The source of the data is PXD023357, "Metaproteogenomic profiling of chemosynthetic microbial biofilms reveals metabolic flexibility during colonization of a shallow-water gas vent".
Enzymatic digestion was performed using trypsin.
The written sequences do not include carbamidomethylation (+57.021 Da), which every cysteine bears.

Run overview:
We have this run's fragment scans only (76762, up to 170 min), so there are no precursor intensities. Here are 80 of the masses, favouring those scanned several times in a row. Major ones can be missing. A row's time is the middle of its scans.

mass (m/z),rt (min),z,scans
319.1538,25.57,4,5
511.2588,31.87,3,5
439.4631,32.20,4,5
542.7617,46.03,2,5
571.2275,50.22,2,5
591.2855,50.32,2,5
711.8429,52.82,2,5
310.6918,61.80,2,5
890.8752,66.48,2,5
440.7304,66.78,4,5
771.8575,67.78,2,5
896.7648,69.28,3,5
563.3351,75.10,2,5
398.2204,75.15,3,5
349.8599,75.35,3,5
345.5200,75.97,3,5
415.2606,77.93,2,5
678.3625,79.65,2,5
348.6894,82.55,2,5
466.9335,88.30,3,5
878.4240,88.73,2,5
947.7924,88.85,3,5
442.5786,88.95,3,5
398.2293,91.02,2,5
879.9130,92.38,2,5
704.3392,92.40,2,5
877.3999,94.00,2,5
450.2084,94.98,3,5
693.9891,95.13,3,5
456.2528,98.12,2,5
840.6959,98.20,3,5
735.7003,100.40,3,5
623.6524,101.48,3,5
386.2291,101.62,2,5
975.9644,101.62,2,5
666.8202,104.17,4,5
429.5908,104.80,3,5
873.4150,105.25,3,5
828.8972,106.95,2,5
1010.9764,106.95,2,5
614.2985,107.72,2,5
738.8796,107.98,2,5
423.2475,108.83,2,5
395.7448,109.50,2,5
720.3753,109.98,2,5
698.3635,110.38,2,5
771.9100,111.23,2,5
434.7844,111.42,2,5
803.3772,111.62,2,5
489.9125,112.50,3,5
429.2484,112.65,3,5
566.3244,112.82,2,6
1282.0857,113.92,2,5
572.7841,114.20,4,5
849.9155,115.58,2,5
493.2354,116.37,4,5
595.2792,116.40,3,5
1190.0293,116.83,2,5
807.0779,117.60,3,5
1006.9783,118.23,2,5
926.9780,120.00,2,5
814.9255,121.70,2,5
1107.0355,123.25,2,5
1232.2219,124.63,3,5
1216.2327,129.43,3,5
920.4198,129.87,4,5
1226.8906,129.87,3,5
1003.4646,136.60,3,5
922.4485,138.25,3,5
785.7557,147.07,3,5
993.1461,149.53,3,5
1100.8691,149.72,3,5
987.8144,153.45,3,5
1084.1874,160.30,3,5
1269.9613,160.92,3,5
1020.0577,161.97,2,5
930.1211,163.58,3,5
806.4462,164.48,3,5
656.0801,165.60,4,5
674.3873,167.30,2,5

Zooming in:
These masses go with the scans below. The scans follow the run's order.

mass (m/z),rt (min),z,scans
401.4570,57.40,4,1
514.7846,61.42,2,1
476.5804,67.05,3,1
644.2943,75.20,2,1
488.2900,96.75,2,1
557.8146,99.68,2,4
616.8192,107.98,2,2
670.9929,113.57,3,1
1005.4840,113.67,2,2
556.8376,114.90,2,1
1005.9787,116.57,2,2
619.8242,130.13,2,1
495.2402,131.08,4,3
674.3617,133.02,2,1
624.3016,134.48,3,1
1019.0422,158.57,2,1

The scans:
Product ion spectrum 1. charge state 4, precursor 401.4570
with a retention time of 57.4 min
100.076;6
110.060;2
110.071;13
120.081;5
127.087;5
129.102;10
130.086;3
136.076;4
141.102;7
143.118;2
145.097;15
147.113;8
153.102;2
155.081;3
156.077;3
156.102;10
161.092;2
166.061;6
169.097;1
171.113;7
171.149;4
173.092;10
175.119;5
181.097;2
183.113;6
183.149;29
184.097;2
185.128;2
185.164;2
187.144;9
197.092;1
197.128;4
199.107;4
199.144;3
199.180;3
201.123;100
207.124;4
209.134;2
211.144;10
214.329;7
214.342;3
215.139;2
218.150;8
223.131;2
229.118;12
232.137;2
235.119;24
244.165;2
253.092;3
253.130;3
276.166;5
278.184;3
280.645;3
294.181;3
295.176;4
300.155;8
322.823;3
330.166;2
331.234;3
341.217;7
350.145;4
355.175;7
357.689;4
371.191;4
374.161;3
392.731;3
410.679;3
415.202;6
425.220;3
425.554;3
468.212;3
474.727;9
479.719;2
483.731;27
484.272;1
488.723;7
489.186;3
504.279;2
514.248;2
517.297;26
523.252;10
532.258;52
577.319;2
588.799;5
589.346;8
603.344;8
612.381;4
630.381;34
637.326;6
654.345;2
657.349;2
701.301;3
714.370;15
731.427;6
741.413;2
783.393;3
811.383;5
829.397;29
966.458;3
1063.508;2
Matched peaks: 110.071 (immonium H); 129.102 (y1-H2O); 130.086 (y1-NH3); 147.113 (y1); 171.113 (y3++); 181.097 (internal-TP-H2O); 183.149 (internal-PL-CO); 187.144 (internal-IT-CO); 197.128 (internal-IT-H2O); 199.107 (internal-TP); 201.123 (a2); 207.124 (internal-PH-CO); 211.144 (internal-PL); 215.139 (internal-IT); 229.118 (b2); 235.119 (internal-PH); 244.165 (y2); 253.092 (internal-HN(deam)); 322.823 (y8+++); 330.166 (b3); 341.217 (y3); 350.145 (internal-PHN(deam)); 355.175 (y9+++); 357.689 (y6++); 374.161 (internal-GCR); 415.202 (y7++); 425.220 (y11+++); 425.554 (y11+++ isotope); 483.731 (y8++); 489.186 (internal-N(deam)GCR); 532.258 (y9++); 588.799 (y10++); 637.326 (y11++); 657.349 (y5); 714.370 (y6); 829.397 (y7); 966.458 (y8); 1063.508 (y9)
Peptide call: DITPLPHN(deam)GCRPPK (secure)

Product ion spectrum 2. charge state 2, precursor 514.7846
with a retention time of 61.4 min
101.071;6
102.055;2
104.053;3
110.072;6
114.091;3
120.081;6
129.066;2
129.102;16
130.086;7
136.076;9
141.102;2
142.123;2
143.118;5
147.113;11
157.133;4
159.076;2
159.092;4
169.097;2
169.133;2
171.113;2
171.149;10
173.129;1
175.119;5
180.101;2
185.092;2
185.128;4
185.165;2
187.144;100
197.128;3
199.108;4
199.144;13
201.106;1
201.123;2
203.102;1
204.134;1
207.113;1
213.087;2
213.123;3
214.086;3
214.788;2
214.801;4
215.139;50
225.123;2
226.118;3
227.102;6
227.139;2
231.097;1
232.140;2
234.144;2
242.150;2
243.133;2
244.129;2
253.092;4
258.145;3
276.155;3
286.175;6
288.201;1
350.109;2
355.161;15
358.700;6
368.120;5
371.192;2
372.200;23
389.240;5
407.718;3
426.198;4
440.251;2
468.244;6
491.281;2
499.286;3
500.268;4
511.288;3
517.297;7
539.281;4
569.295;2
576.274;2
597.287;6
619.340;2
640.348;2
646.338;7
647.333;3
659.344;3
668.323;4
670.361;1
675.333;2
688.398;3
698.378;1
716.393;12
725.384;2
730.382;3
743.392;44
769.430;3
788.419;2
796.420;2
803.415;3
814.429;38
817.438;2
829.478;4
Matched peaks: 101.071 (immonium Q); 102.055 (immonium E); 129.102 (y1-H2O); 130.086 (y1-NH3); 141.102 (internal-AP-CO); 147.113 (y1); 157.133 (internal-LA-CO); 169.097 (internal-AP); 185.128 (internal-LA); 187.144 (a2); 197.128 (b2-H2O); 199.108 (internal-PE-CO); 215.139 (b2); 225.123 (internal-LE-H2O); 227.102 (internal-PE); 242.150 (internal-QL); 243.133 (internal-LE); 258.145 (y2-H2O); 276.155 (y2); 286.175 (b3); 355.161 (internal-PEQ); 371.192 (internal-EQL); 372.200 (y6++); 389.240 (y3); 407.718 (y7++); 426.198 (internal-APEQ); 468.244 (internal-PEQL); 499.286 (y4-H2O); 500.268 (y4-NH3); 517.297 (y4); 597.287 (internal-PEQLE); 646.338 (y5); 725.384 (y6-H2O); 743.392 (y6); 796.420 (y7-H2O); 814.429 (y7)
Peptide call: TLAPEQLEK (secure)

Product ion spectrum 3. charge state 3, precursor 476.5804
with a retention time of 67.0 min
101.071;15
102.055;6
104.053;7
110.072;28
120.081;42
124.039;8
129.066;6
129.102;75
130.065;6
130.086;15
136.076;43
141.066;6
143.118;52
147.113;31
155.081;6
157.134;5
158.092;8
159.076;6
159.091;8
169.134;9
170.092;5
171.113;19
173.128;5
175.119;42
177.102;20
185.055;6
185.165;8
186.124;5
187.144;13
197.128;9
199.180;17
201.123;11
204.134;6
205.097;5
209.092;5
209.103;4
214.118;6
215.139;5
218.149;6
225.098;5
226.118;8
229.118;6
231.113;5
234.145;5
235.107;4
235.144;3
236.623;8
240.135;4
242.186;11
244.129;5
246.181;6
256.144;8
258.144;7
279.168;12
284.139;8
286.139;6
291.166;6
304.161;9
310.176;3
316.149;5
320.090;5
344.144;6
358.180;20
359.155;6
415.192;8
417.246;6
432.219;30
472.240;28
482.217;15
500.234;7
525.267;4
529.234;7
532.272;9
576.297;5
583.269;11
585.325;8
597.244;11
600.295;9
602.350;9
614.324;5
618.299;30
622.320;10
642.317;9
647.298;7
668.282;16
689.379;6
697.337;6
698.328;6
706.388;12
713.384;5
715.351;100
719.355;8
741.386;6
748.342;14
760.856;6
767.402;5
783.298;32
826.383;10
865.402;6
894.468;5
Matched peaks: 101.071 (immonium Q); 102.055 (immonium E); 158.092 (y1-NH3); 159.091 (immonium W); 175.119 (y1); 236.623 (b4++); 242.186 (b2); 304.161 (y2); 344.144 (internal-N(deam)DI); 358.180 (y5++); 359.155 (internal-KN(deam)D); 415.192 (y3-NH3); 432.219 (y3); 472.240 (b4); 585.325 (b5); 618.299 (y4); 697.337 (y5-H2O); 698.328 (y5-NH3); 713.384 (b6); 715.351 (y5); 826.383 (y6-NH3)
Peptide call: IKN(deam)DIQPWQER (probable)

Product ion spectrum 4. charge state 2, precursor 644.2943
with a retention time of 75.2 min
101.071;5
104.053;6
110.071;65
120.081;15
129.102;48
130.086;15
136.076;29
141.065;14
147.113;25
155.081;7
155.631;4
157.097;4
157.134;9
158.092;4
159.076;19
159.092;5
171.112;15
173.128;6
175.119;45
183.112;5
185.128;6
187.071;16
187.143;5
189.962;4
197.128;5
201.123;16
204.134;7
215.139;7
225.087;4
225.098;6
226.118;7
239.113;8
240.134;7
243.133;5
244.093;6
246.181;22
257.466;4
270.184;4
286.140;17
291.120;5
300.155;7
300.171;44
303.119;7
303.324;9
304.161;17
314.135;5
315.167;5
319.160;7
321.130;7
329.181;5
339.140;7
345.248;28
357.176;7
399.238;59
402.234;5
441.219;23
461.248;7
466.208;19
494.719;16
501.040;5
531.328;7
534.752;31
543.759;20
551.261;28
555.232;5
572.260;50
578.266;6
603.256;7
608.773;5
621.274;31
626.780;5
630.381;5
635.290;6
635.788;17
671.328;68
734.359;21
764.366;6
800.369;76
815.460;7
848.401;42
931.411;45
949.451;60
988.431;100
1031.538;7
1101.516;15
Matched peaks: 104.053 (immonium M); 110.071 (immonium H); 158.092 (y1-NH3); 159.076 (a2); 171.112 (internal-LG); 175.119 (y1); 187.071 (b2); 286.140 (internal-DLG); 300.155 (b3); 304.161 (y2); 329.181 (a4); 357.176 (b4); 441.219 (y3); 466.208 (y7++); 494.719 (y8++); 551.261 (y9++); 555.232 (y4-NH3); 572.260 (y4); 608.773 (y10++); 635.290 (precursor-H2O++); 671.328 (y5); 800.369 (y6); 931.411 (y7); 988.431 (y8); 1101.516 (y9)
Peptide call: ADLGMEVMHER (secure)

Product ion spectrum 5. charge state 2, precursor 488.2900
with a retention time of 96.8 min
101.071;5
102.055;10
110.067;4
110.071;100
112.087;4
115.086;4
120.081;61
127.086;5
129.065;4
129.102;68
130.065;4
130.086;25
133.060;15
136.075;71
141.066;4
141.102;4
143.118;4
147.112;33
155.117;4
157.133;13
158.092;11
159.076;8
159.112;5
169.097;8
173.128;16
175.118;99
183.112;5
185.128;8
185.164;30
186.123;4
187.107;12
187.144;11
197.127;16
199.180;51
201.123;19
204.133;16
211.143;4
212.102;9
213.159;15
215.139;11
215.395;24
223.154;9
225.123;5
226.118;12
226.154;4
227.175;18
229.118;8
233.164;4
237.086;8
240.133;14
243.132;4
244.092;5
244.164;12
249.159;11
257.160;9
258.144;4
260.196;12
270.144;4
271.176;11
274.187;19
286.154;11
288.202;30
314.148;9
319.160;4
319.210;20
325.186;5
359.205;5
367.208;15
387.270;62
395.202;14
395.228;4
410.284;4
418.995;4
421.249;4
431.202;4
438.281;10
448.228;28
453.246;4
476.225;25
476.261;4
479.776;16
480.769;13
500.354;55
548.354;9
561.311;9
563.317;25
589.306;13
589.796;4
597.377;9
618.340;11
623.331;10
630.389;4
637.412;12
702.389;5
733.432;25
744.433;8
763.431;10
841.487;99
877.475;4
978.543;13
Matched peaks: 101.071 (immonium Q); 110.071 (immonium H); 112.087 (immonium R-NH3); 158.092 (y1-NH3); 175.118 (y1); 197.127 (a2); 225.123 (b2); 257.160 (y2-NH3); 274.187 (y2); 286.154 (b5-H2O++); 319.210 (y5++); 387.270 (y3); 448.228 (a4); 476.225 (b4); 479.776 (precursor-NH3++); 500.354 (y4); 561.311 (a5); 589.306 (b5); 637.412 (y5); 702.389 (b6)
Peptide call: (pyro)-QLNHIIVR (probable)

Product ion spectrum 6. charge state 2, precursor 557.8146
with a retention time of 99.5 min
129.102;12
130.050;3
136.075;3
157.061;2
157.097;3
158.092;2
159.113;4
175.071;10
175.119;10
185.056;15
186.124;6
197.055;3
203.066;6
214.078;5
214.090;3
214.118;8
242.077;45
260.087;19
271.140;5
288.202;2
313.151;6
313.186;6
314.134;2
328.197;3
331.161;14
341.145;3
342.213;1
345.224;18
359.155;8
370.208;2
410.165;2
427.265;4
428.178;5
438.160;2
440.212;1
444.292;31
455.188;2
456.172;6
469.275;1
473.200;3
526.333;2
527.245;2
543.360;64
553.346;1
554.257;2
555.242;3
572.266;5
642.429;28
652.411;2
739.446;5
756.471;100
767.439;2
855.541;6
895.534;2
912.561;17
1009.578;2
Matched peaks: 129.102 (internal-GV-CO); 157.097 (internal-GV); 158.092 (y1-NH3); 175.071 (a2); 175.119 (y1); 185.056 (b2-H2O); 186.124 (internal-VN-CO); 203.066 (b2); 214.118 (internal-VN); 242.077 (b3-H2O); 260.087 (b3); 271.140 (internal-GVN); 288.202 (y2); 313.186 (internal-VNV); 328.197 (y3-NH3); 331.161 (a4); 341.145 (b4-H2O); 345.224 (y3); 359.155 (b4); 370.208 (internal-GVNV); 427.265 (y4-NH3); 444.292 (y4); 455.188 (b5-H2O); 456.172 (b5-NH3); 473.200 (b5); 526.333 (y5-NH3); 543.360 (y5); 554.257 (b6-H2O); 555.242 (b6-NH3); 572.266 (b6); 642.429 (y6); 739.446 (y7-NH3); 756.471 (y7); 855.541 (y8); 895.534 (y9-NH3); 912.561 (y9)
Peptide call: DSGVNVVVGLR (secure)

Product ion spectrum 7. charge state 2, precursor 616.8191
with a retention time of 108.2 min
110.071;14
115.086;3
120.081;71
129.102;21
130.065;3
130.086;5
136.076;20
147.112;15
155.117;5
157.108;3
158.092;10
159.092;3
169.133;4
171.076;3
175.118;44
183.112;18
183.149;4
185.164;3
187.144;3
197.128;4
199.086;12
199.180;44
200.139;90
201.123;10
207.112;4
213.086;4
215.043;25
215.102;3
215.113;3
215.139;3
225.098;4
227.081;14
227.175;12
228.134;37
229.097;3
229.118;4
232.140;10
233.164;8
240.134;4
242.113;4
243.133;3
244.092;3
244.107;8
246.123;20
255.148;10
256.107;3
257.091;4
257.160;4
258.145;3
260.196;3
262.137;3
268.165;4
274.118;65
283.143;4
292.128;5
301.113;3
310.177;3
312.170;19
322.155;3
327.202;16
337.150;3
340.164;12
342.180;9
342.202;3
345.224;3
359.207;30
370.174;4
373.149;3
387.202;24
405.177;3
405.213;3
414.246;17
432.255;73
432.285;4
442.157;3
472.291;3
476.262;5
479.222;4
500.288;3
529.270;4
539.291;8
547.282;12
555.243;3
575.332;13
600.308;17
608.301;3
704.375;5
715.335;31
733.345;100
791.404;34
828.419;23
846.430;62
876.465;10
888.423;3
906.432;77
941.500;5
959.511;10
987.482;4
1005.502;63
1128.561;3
Matched peaks: 157.108 (y1-H2O); 158.092 (y1-NH3); 175.118 (y1); 200.139 (a2); 215.113 (y2-NH3); 228.134 (b2); 232.140 (y2); 310.177 (b3-NH3); 327.202 (b3); 345.224 (y3); 387.202 (y7-H2O++); 476.262 (y4); 575.332 (y5); 608.301 (precursor-NH3++); 704.375 (y6); 791.404 (y7); 906.432 (y8); 987.482 (y9-H2O); 1005.502 (y9)
Peptide call: NLVDSEVMLGR (secure)

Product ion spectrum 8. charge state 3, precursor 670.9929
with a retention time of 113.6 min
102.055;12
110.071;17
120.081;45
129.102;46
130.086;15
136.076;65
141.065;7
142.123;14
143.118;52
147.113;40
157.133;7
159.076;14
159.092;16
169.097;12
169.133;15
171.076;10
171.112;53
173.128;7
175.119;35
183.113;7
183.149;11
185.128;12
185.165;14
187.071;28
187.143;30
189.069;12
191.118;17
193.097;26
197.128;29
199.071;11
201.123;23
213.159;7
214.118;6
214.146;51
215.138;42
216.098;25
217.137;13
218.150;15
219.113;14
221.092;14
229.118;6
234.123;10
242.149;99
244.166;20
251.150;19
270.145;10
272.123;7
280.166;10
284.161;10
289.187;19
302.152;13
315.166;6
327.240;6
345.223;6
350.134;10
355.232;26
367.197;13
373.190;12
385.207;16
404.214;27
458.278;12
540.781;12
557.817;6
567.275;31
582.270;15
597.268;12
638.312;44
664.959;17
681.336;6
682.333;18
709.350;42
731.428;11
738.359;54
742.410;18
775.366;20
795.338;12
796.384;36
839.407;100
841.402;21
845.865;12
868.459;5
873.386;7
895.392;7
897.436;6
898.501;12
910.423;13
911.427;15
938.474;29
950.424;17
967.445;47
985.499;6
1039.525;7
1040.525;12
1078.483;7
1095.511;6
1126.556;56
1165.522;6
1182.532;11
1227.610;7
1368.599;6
Matched peaks: 102.055 (immonium E); 129.102 (y1-H2O); 130.086 (y1-NH3); 136.076 (immonium Y); 143.118 (a2); 147.113 (y1); 171.112 (b2); 201.123 (y2-NH3); 214.118 (internal-GVG); 218.150 (y2); 242.149 (b3); 289.187 (y3); 302.152 (internal-LMG); 327.240 (a4); 350.134 (internal-AYD); 355.232 (b4); 373.190 (internal-ALMG); 404.214 (y4); 567.275 (y5); 638.312 (y6); 709.350 (y7); 796.384 (y8); 910.423 (y9); 911.427 (y19-H2O++); 950.424 (y10-NH3); 967.445 (y10); 1078.483 (y11-NH3); 1095.511 (y11); 1182.532 (y12); 1368.599 (y14)
Peptide call: GLALMGVGESQGNSAAYDAAK picked at isotope +1 (secure)

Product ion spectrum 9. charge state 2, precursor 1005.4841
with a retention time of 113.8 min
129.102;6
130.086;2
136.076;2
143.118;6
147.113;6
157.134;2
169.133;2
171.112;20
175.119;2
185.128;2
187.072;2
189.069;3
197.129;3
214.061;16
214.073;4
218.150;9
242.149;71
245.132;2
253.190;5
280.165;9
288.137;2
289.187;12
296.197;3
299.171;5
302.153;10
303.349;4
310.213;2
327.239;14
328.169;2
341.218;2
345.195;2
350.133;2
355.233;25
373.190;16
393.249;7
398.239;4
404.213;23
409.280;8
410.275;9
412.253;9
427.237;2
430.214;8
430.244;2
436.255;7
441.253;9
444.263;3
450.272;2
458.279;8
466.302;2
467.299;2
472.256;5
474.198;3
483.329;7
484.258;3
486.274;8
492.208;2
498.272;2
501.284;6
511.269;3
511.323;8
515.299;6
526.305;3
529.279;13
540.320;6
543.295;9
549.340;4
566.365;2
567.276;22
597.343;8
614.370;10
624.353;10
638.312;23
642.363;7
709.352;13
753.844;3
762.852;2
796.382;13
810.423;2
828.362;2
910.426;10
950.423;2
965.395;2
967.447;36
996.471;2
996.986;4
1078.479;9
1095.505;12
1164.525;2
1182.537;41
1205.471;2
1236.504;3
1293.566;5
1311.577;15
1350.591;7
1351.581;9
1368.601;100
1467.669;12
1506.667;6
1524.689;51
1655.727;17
Matched peaks: 129.102 (y1-H2O); 130.086 (y1-NH3); 136.076 (immonium Y); 143.118 (a2); 147.113 (y1); 157.134 (internal-LA-CO); 171.112 (b2); 185.128 (internal-LA); 187.072 (internal-GE); 189.069 (internal-MG); 218.150 (y2); 242.149 (b3); 245.132 (internal-LM); 288.137 (internal-MGV); 289.187 (y3); 302.153 (internal-LMG); 327.239 (a4); 350.133 (internal-AYD); 355.233 (b4); 373.190 (internal-ALMG); 404.213 (y4); 458.279 (a5); 486.274 (b5); 515.299 (a6); 543.295 (b6); 567.276 (y5); 614.370 (a7); 624.353 (b7-H2O); 638.312 (y6); 642.363 (b7); 709.352 (y7); 753.844 (y16-H2O++); 762.852 (y16++); 796.382 (y8); 810.423 (b9-H2O); 828.362 (y17++); 910.426 (y9); 950.423 (y10-NH3); 967.447 (y10); 996.471 (precursor-H2O++); 1078.479 (y11-NH3); 1095.505 (y11); 1164.525 (y12-H2O); 1182.537 (y12); 1293.566 (y13-H2O); 1311.577 (y13); 1350.591 (y14-H2O); 1351.581 (y14-NH3); 1368.601 (y14); 1467.669 (y15); 1506.667 (y16-H2O); 1524.689 (y16); 1655.727 (y17)
Peptide call: GLALMGVGESQGNSAAYDAAK (secure)

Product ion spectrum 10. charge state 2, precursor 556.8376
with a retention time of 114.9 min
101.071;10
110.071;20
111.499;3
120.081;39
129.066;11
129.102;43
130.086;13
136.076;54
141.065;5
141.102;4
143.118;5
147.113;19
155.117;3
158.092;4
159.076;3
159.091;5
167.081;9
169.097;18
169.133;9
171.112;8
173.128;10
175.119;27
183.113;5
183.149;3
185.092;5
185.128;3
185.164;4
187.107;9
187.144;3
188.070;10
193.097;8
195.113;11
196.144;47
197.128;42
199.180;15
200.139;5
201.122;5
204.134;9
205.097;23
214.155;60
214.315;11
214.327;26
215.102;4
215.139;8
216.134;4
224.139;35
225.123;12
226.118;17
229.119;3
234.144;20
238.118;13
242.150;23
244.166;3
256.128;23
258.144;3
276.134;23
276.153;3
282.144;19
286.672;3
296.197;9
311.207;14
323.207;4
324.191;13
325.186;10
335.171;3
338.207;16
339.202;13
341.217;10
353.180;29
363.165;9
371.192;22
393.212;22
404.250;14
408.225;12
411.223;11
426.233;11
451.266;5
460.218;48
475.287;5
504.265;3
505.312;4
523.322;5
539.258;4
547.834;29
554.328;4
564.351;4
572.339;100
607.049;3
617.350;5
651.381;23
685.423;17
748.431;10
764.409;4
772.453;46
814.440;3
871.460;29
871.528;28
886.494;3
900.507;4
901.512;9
Matched peaks: 101.071 (a1); 129.102 (y1-H2O); 130.086 (y1-NH3); 147.113 (y1); 214.155 (a2); 216.134 (y2-H2O); 224.139 (b2-H2O); 225.123 (b2-NH3); 226.118 (internal-PAG); 234.144 (y2); 242.150 (b2); 258.144 (internal-GLS); 286.672 (y6++); 323.207 (b3-H2O); 324.191 (b3-NH3); 339.202 (internal-LPAG); 341.217 (b3); 404.250 (y4); 411.223 (b4-NH3); 426.233 (internal-PAGLS); 475.287 (y5); 523.322 (b5-H2O); 547.834 (precursor-H2O++); 554.328 (y6-H2O); 572.339 (y6); 685.423 (y7); 748.431 (b8-H2O); 772.453 (y8); 871.528 (y9)
Peptide call: QLVSLPAGLSK (secure)

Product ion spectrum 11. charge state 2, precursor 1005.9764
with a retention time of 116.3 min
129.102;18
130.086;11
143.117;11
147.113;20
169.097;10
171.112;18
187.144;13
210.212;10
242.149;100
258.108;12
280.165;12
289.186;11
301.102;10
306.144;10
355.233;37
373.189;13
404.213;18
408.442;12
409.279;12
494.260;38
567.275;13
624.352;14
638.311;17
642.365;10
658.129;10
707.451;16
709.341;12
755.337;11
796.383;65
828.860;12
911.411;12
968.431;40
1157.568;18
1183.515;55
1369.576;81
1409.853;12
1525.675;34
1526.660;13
Relative to scan 9, this peptide measures about 0.98 Da heavier. Shared peaks include that scan's b4, b7, y1, y3, y4, y5, y6 and y8. Shifted by that mass: scan 9's y9 to 911.411, y10 to 968.431, y12 to 1183.515, y14 to 1369.576, y16 to 1525.675.
Matched peaks: 129.102 (y1-H2O); 130.086 (y1-NH3); 143.117 (a2); 147.113 (y1); 171.112 (b2); 242.149 (b3); 258.108 (internal-DAA); 289.186 (y3); 306.144 (internal-AAY); 355.233 (b4); 373.189 (internal-ALMG); 404.213 (y4); 567.275 (y5); 624.352 (b7-H2O); 638.311 (y6); 642.365 (b7); 796.383 (y8); 828.860 (y17++); 911.411 (y9); 968.431 (y10); 1183.515 (y12); 1369.576 (y14); 1525.675 (y16)
Peptide call: GLALMGVGESQGN(deam)SAAYDAAK (secure)

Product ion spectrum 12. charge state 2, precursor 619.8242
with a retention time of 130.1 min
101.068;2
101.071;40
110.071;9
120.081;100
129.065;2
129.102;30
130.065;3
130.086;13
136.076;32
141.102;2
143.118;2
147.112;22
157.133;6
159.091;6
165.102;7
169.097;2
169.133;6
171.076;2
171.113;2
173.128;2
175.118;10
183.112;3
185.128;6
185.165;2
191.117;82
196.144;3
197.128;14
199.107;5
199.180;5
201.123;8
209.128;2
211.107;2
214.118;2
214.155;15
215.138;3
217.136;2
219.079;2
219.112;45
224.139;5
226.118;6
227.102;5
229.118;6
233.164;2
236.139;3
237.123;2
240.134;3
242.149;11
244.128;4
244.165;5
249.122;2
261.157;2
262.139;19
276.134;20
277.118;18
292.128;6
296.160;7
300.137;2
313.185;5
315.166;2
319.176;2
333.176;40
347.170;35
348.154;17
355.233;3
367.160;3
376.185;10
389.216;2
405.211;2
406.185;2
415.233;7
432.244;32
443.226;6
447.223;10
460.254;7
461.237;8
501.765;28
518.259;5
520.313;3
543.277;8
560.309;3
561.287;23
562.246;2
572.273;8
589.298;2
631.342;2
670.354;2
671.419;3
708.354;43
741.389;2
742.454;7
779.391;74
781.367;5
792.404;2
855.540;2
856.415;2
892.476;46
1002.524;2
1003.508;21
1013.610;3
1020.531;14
Matched peaks: 101.071 (immonium Q); 120.081 (immonium F); 129.102 (y1-H2O); 130.086 (y1-NH3); 143.118 (internal-VA-CO); 147.112 (y1); 157.133 (internal-LA-CO); 171.113 (internal-VA); 185.128 (internal-LA); 191.117 (a2); 201.123 (internal-EV-CO); 211.107 (internal-EV-H2O); 214.155 (internal-QL-CO); 219.112 (b2); 229.118 (internal-EV); 242.149 (internal-QL); 244.128 (y2-H2O); 249.122 (internal-FE-CO); 262.139 (y2); 276.134 (internal-FQ); 277.118 (internal-FE); 313.185 (internal-QLA); 315.166 (y3-H2O); 319.176 (a3); 333.176 (y3); 347.170 (b3); 348.154 (internal-AFE); 376.185 (internal-FEV); 389.216 (internal-FQL); 432.244 (y4); 443.226 (b4-NH3); 447.223 (internal-AFEV); 460.254 (b4); 461.237 (internal-LAFE); 501.765 (y9-H2O++); 543.277 (y5-H2O); 561.287 (y5); 708.354 (y6); 779.391 (y7); 892.476 (y8); 1002.524 (y9-H2O); 1003.508 (y9-NH3); 1020.531 (y9)
Peptide call: AFQLAFEVADK (favoured); alternatively AFQIAFEVADK (outside chance)
I/L variants: identical fragment masses.

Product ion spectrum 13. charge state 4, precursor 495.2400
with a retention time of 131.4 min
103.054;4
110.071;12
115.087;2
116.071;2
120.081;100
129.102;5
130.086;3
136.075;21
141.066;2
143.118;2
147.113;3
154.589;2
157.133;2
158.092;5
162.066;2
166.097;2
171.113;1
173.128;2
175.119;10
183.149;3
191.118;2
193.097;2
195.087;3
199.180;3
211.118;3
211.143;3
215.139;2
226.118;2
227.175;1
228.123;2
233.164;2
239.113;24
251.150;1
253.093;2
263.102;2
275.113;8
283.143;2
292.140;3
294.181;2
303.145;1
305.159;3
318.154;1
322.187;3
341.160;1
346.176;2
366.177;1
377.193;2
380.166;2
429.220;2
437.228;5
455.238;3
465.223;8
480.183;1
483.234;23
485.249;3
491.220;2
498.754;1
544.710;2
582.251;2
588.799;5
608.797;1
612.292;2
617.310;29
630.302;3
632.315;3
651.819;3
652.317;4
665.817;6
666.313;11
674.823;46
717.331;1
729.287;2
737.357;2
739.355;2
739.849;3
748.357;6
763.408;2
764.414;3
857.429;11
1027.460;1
Matched peaks: 110.071 (immonium H); 120.081 (immonium F); 136.075 (immonium Y); 158.092 (y1-NH3); 175.119 (y1); 211.118 (a2); 226.118 (internal-PQ); 239.113 (b2); 263.102 (internal-FN(deam)); 305.159 (y2-NH3); 318.154 (b3-H2O); 322.187 (y2); 346.176 (internal-TPF); 377.193 (internal-GYR); 429.220 (y6++); 455.238 (a4); 465.223 (b4-H2O); 483.234 (b4); 485.249 (y3); 498.754 (y7-NH3++); 588.799 (y8++); 608.797 (y9-NH3++); 612.292 (b5-H2O); 617.310 (y9++); 630.302 (b5); 632.315 (y4); 666.313 (y10-NH3++); 674.823 (y10++); 739.849 (y11-NH3++); 748.357 (y11++); 857.429 (y6)
Peptide call: HTPFFN(deam)GYRPQFYFR (secure)

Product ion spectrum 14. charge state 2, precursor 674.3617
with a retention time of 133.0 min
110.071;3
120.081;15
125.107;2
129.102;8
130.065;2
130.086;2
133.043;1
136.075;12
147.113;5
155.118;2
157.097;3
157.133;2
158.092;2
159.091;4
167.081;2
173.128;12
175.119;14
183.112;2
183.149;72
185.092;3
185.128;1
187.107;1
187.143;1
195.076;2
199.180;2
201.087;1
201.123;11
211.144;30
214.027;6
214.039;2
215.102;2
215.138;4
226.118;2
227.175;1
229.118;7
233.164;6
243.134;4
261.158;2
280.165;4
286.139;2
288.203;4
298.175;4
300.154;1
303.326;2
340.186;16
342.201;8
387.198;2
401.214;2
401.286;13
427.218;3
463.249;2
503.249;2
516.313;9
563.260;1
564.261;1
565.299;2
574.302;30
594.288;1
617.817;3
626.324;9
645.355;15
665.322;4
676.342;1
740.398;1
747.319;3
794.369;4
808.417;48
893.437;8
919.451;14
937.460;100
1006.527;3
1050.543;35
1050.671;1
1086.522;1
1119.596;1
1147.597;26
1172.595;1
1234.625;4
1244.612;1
Matched peaks: 136.075 (immonium Y); 157.097 (internal-SP-CO); 158.092 (y1-NH3); 167.081 (internal-SP-H2O); 173.128 (a2); 175.119 (y1); 183.112 (b2-H2O); 183.149 (internal-PI-CO); 185.092 (internal-SP); 199.180 (internal-IL-CO); 201.123 (b2); 211.144 (internal-PI); 215.138 (internal-IE-CO); 227.175 (internal-IL); 229.118 (internal-DI); 243.134 (internal-IE); 280.165 (b3-H2O); 288.203 (y2); 298.175 (b3); 340.186 (internal-PIE); 342.201 (internal-DIL); 401.286 (y3); 427.218 (internal-SPIE); 503.249 (internal-PIEY); 516.313 (y4); 565.299 (y9-H2O++); 574.302 (y9++); 617.817 (y10++); 645.355 (y5); 747.319 (internal-PIEYED); 808.417 (y6); 919.451 (y7-H2O); 937.460 (y7); 1050.543 (y8); 1147.597 (y9); 1234.625 (y10)
Peptide call: LSPIEYEDILR (secure)

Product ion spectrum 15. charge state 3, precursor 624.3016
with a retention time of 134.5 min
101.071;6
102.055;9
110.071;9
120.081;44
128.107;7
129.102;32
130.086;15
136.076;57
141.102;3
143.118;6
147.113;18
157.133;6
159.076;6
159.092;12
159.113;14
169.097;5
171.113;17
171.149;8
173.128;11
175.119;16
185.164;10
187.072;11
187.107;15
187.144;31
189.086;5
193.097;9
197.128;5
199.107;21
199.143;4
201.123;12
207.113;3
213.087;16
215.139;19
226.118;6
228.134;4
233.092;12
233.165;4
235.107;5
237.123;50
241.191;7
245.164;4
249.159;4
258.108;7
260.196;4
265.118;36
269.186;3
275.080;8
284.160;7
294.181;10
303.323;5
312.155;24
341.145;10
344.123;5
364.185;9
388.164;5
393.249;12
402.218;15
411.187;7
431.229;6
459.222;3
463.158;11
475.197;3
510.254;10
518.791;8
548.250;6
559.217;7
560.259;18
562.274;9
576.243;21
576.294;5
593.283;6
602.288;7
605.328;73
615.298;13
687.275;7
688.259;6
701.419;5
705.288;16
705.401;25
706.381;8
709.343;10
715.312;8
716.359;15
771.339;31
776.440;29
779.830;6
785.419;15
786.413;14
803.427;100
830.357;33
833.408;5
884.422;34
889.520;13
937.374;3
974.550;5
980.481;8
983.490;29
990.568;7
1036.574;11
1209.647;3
Matched peaks: 102.055 (immonium E); 120.081 (immonium F); 129.102 (y1-H2O); 130.086 (y1-NH3); 136.076 (immonium Y); 147.113 (y1); 189.086 (b2); 197.128 (y3++); 294.181 (y2); 312.155 (internal-PDV); 364.185 (internal-YSI); 388.164 (internal-CNI); 393.249 (y3); 402.218 (y7++); 411.187 (internal-PTPD); 459.222 (internal-PDVF); 463.158 (b4); 475.197 (internal-SCNI); 510.254 (internal-PTPDV); 548.250 (a5); 559.217 (b5-NH3); 576.243 (b5); 605.328 (y5); 687.275 (b6-H2O); 688.259 (b6-NH3); 705.288 (b6); 706.381 (y6); 785.419 (y7-H2O); 803.427 (y7); 937.374 (b8-H2O)
Peptide call: TSCNIEYSIPTPDVFK (secure)

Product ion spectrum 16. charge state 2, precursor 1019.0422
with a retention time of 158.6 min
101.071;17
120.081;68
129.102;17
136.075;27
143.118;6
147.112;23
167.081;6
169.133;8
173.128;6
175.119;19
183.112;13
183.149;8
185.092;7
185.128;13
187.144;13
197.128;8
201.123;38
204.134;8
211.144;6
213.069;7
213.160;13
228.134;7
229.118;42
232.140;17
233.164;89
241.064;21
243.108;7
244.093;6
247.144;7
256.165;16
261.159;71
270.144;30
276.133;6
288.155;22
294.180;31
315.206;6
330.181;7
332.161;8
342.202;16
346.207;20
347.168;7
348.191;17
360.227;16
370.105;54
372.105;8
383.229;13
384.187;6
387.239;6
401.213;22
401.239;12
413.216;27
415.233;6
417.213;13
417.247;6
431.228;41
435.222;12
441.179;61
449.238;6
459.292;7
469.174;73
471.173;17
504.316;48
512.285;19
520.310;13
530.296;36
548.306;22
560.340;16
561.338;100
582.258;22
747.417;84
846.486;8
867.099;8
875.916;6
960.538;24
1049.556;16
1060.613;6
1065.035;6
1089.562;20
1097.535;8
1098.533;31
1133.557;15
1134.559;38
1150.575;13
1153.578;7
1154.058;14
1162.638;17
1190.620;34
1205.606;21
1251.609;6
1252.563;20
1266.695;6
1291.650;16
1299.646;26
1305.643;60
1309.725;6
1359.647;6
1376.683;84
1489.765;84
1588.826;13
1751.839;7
Matched peaks: 120.081 (immonium F); 129.102 (y1-H2O); 147.112 (y1); 173.128 (internal-IS-CO); 183.112 (internal-IS-H2O); 183.149 (internal-PI-CO); 185.128 (internal-LA); 201.123 (internal-IS); 211.144 (internal-PI); 213.160 (internal-VL); 233.164 (a2); 244.093 (internal-EN); 261.159 (b2); 270.144 (internal-STV-H2O); 288.155 (internal-STV); 294.180 (y2); 330.181 (b3-H2O); 348.191 (b3); 401.239 (internal-ISTV); 415.233 (internal-GPIF); 431.228 (b4-H2O); 449.238 (b4); 504.316 (y4); 520.310 (a5); 530.296 (b5-H2O); 548.306 (b5); 561.338 (y5); 747.417 (y6); 846.486 (y7); 1089.562 (y9); 1190.620 (y10); 1305.643 (y11); 1359.647 (y12-NH3); 1376.683 (y12); 1489.765 (y13); 1588.826 (y14)
Peptide call: FISTVLADTENVWGPIFK (secure)

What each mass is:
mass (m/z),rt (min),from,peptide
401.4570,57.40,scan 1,DITPLPHN(deam)GCRPPK
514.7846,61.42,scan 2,TLAPEQLEK
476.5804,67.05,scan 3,IKN(deam)DIQPWQER
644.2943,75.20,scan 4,ADLGMEVMHER
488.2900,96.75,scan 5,(pyro)-QLNHIIVR
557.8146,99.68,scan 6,DSGVNVVVGLR
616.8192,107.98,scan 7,NLVDSEVMLGR
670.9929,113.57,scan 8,GLALMGVGESQGNSAAYDAAK picked at isotope +1
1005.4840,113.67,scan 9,GLALMGVGESQGNSAAYDAAK
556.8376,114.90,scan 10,QLVSLPAGLSK
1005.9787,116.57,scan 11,GLALMGVGESQGN(deam)SAAYDAAK
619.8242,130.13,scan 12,AFQLAFEVADK (I or L uncertain)
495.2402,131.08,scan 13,HTPFFN(deam)GYRPQFYFR
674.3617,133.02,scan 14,LSPIEYEDILR
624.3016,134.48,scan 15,TSCNIEYSIPTPDVFK
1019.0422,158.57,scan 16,FISTVLADTENVWGPIFK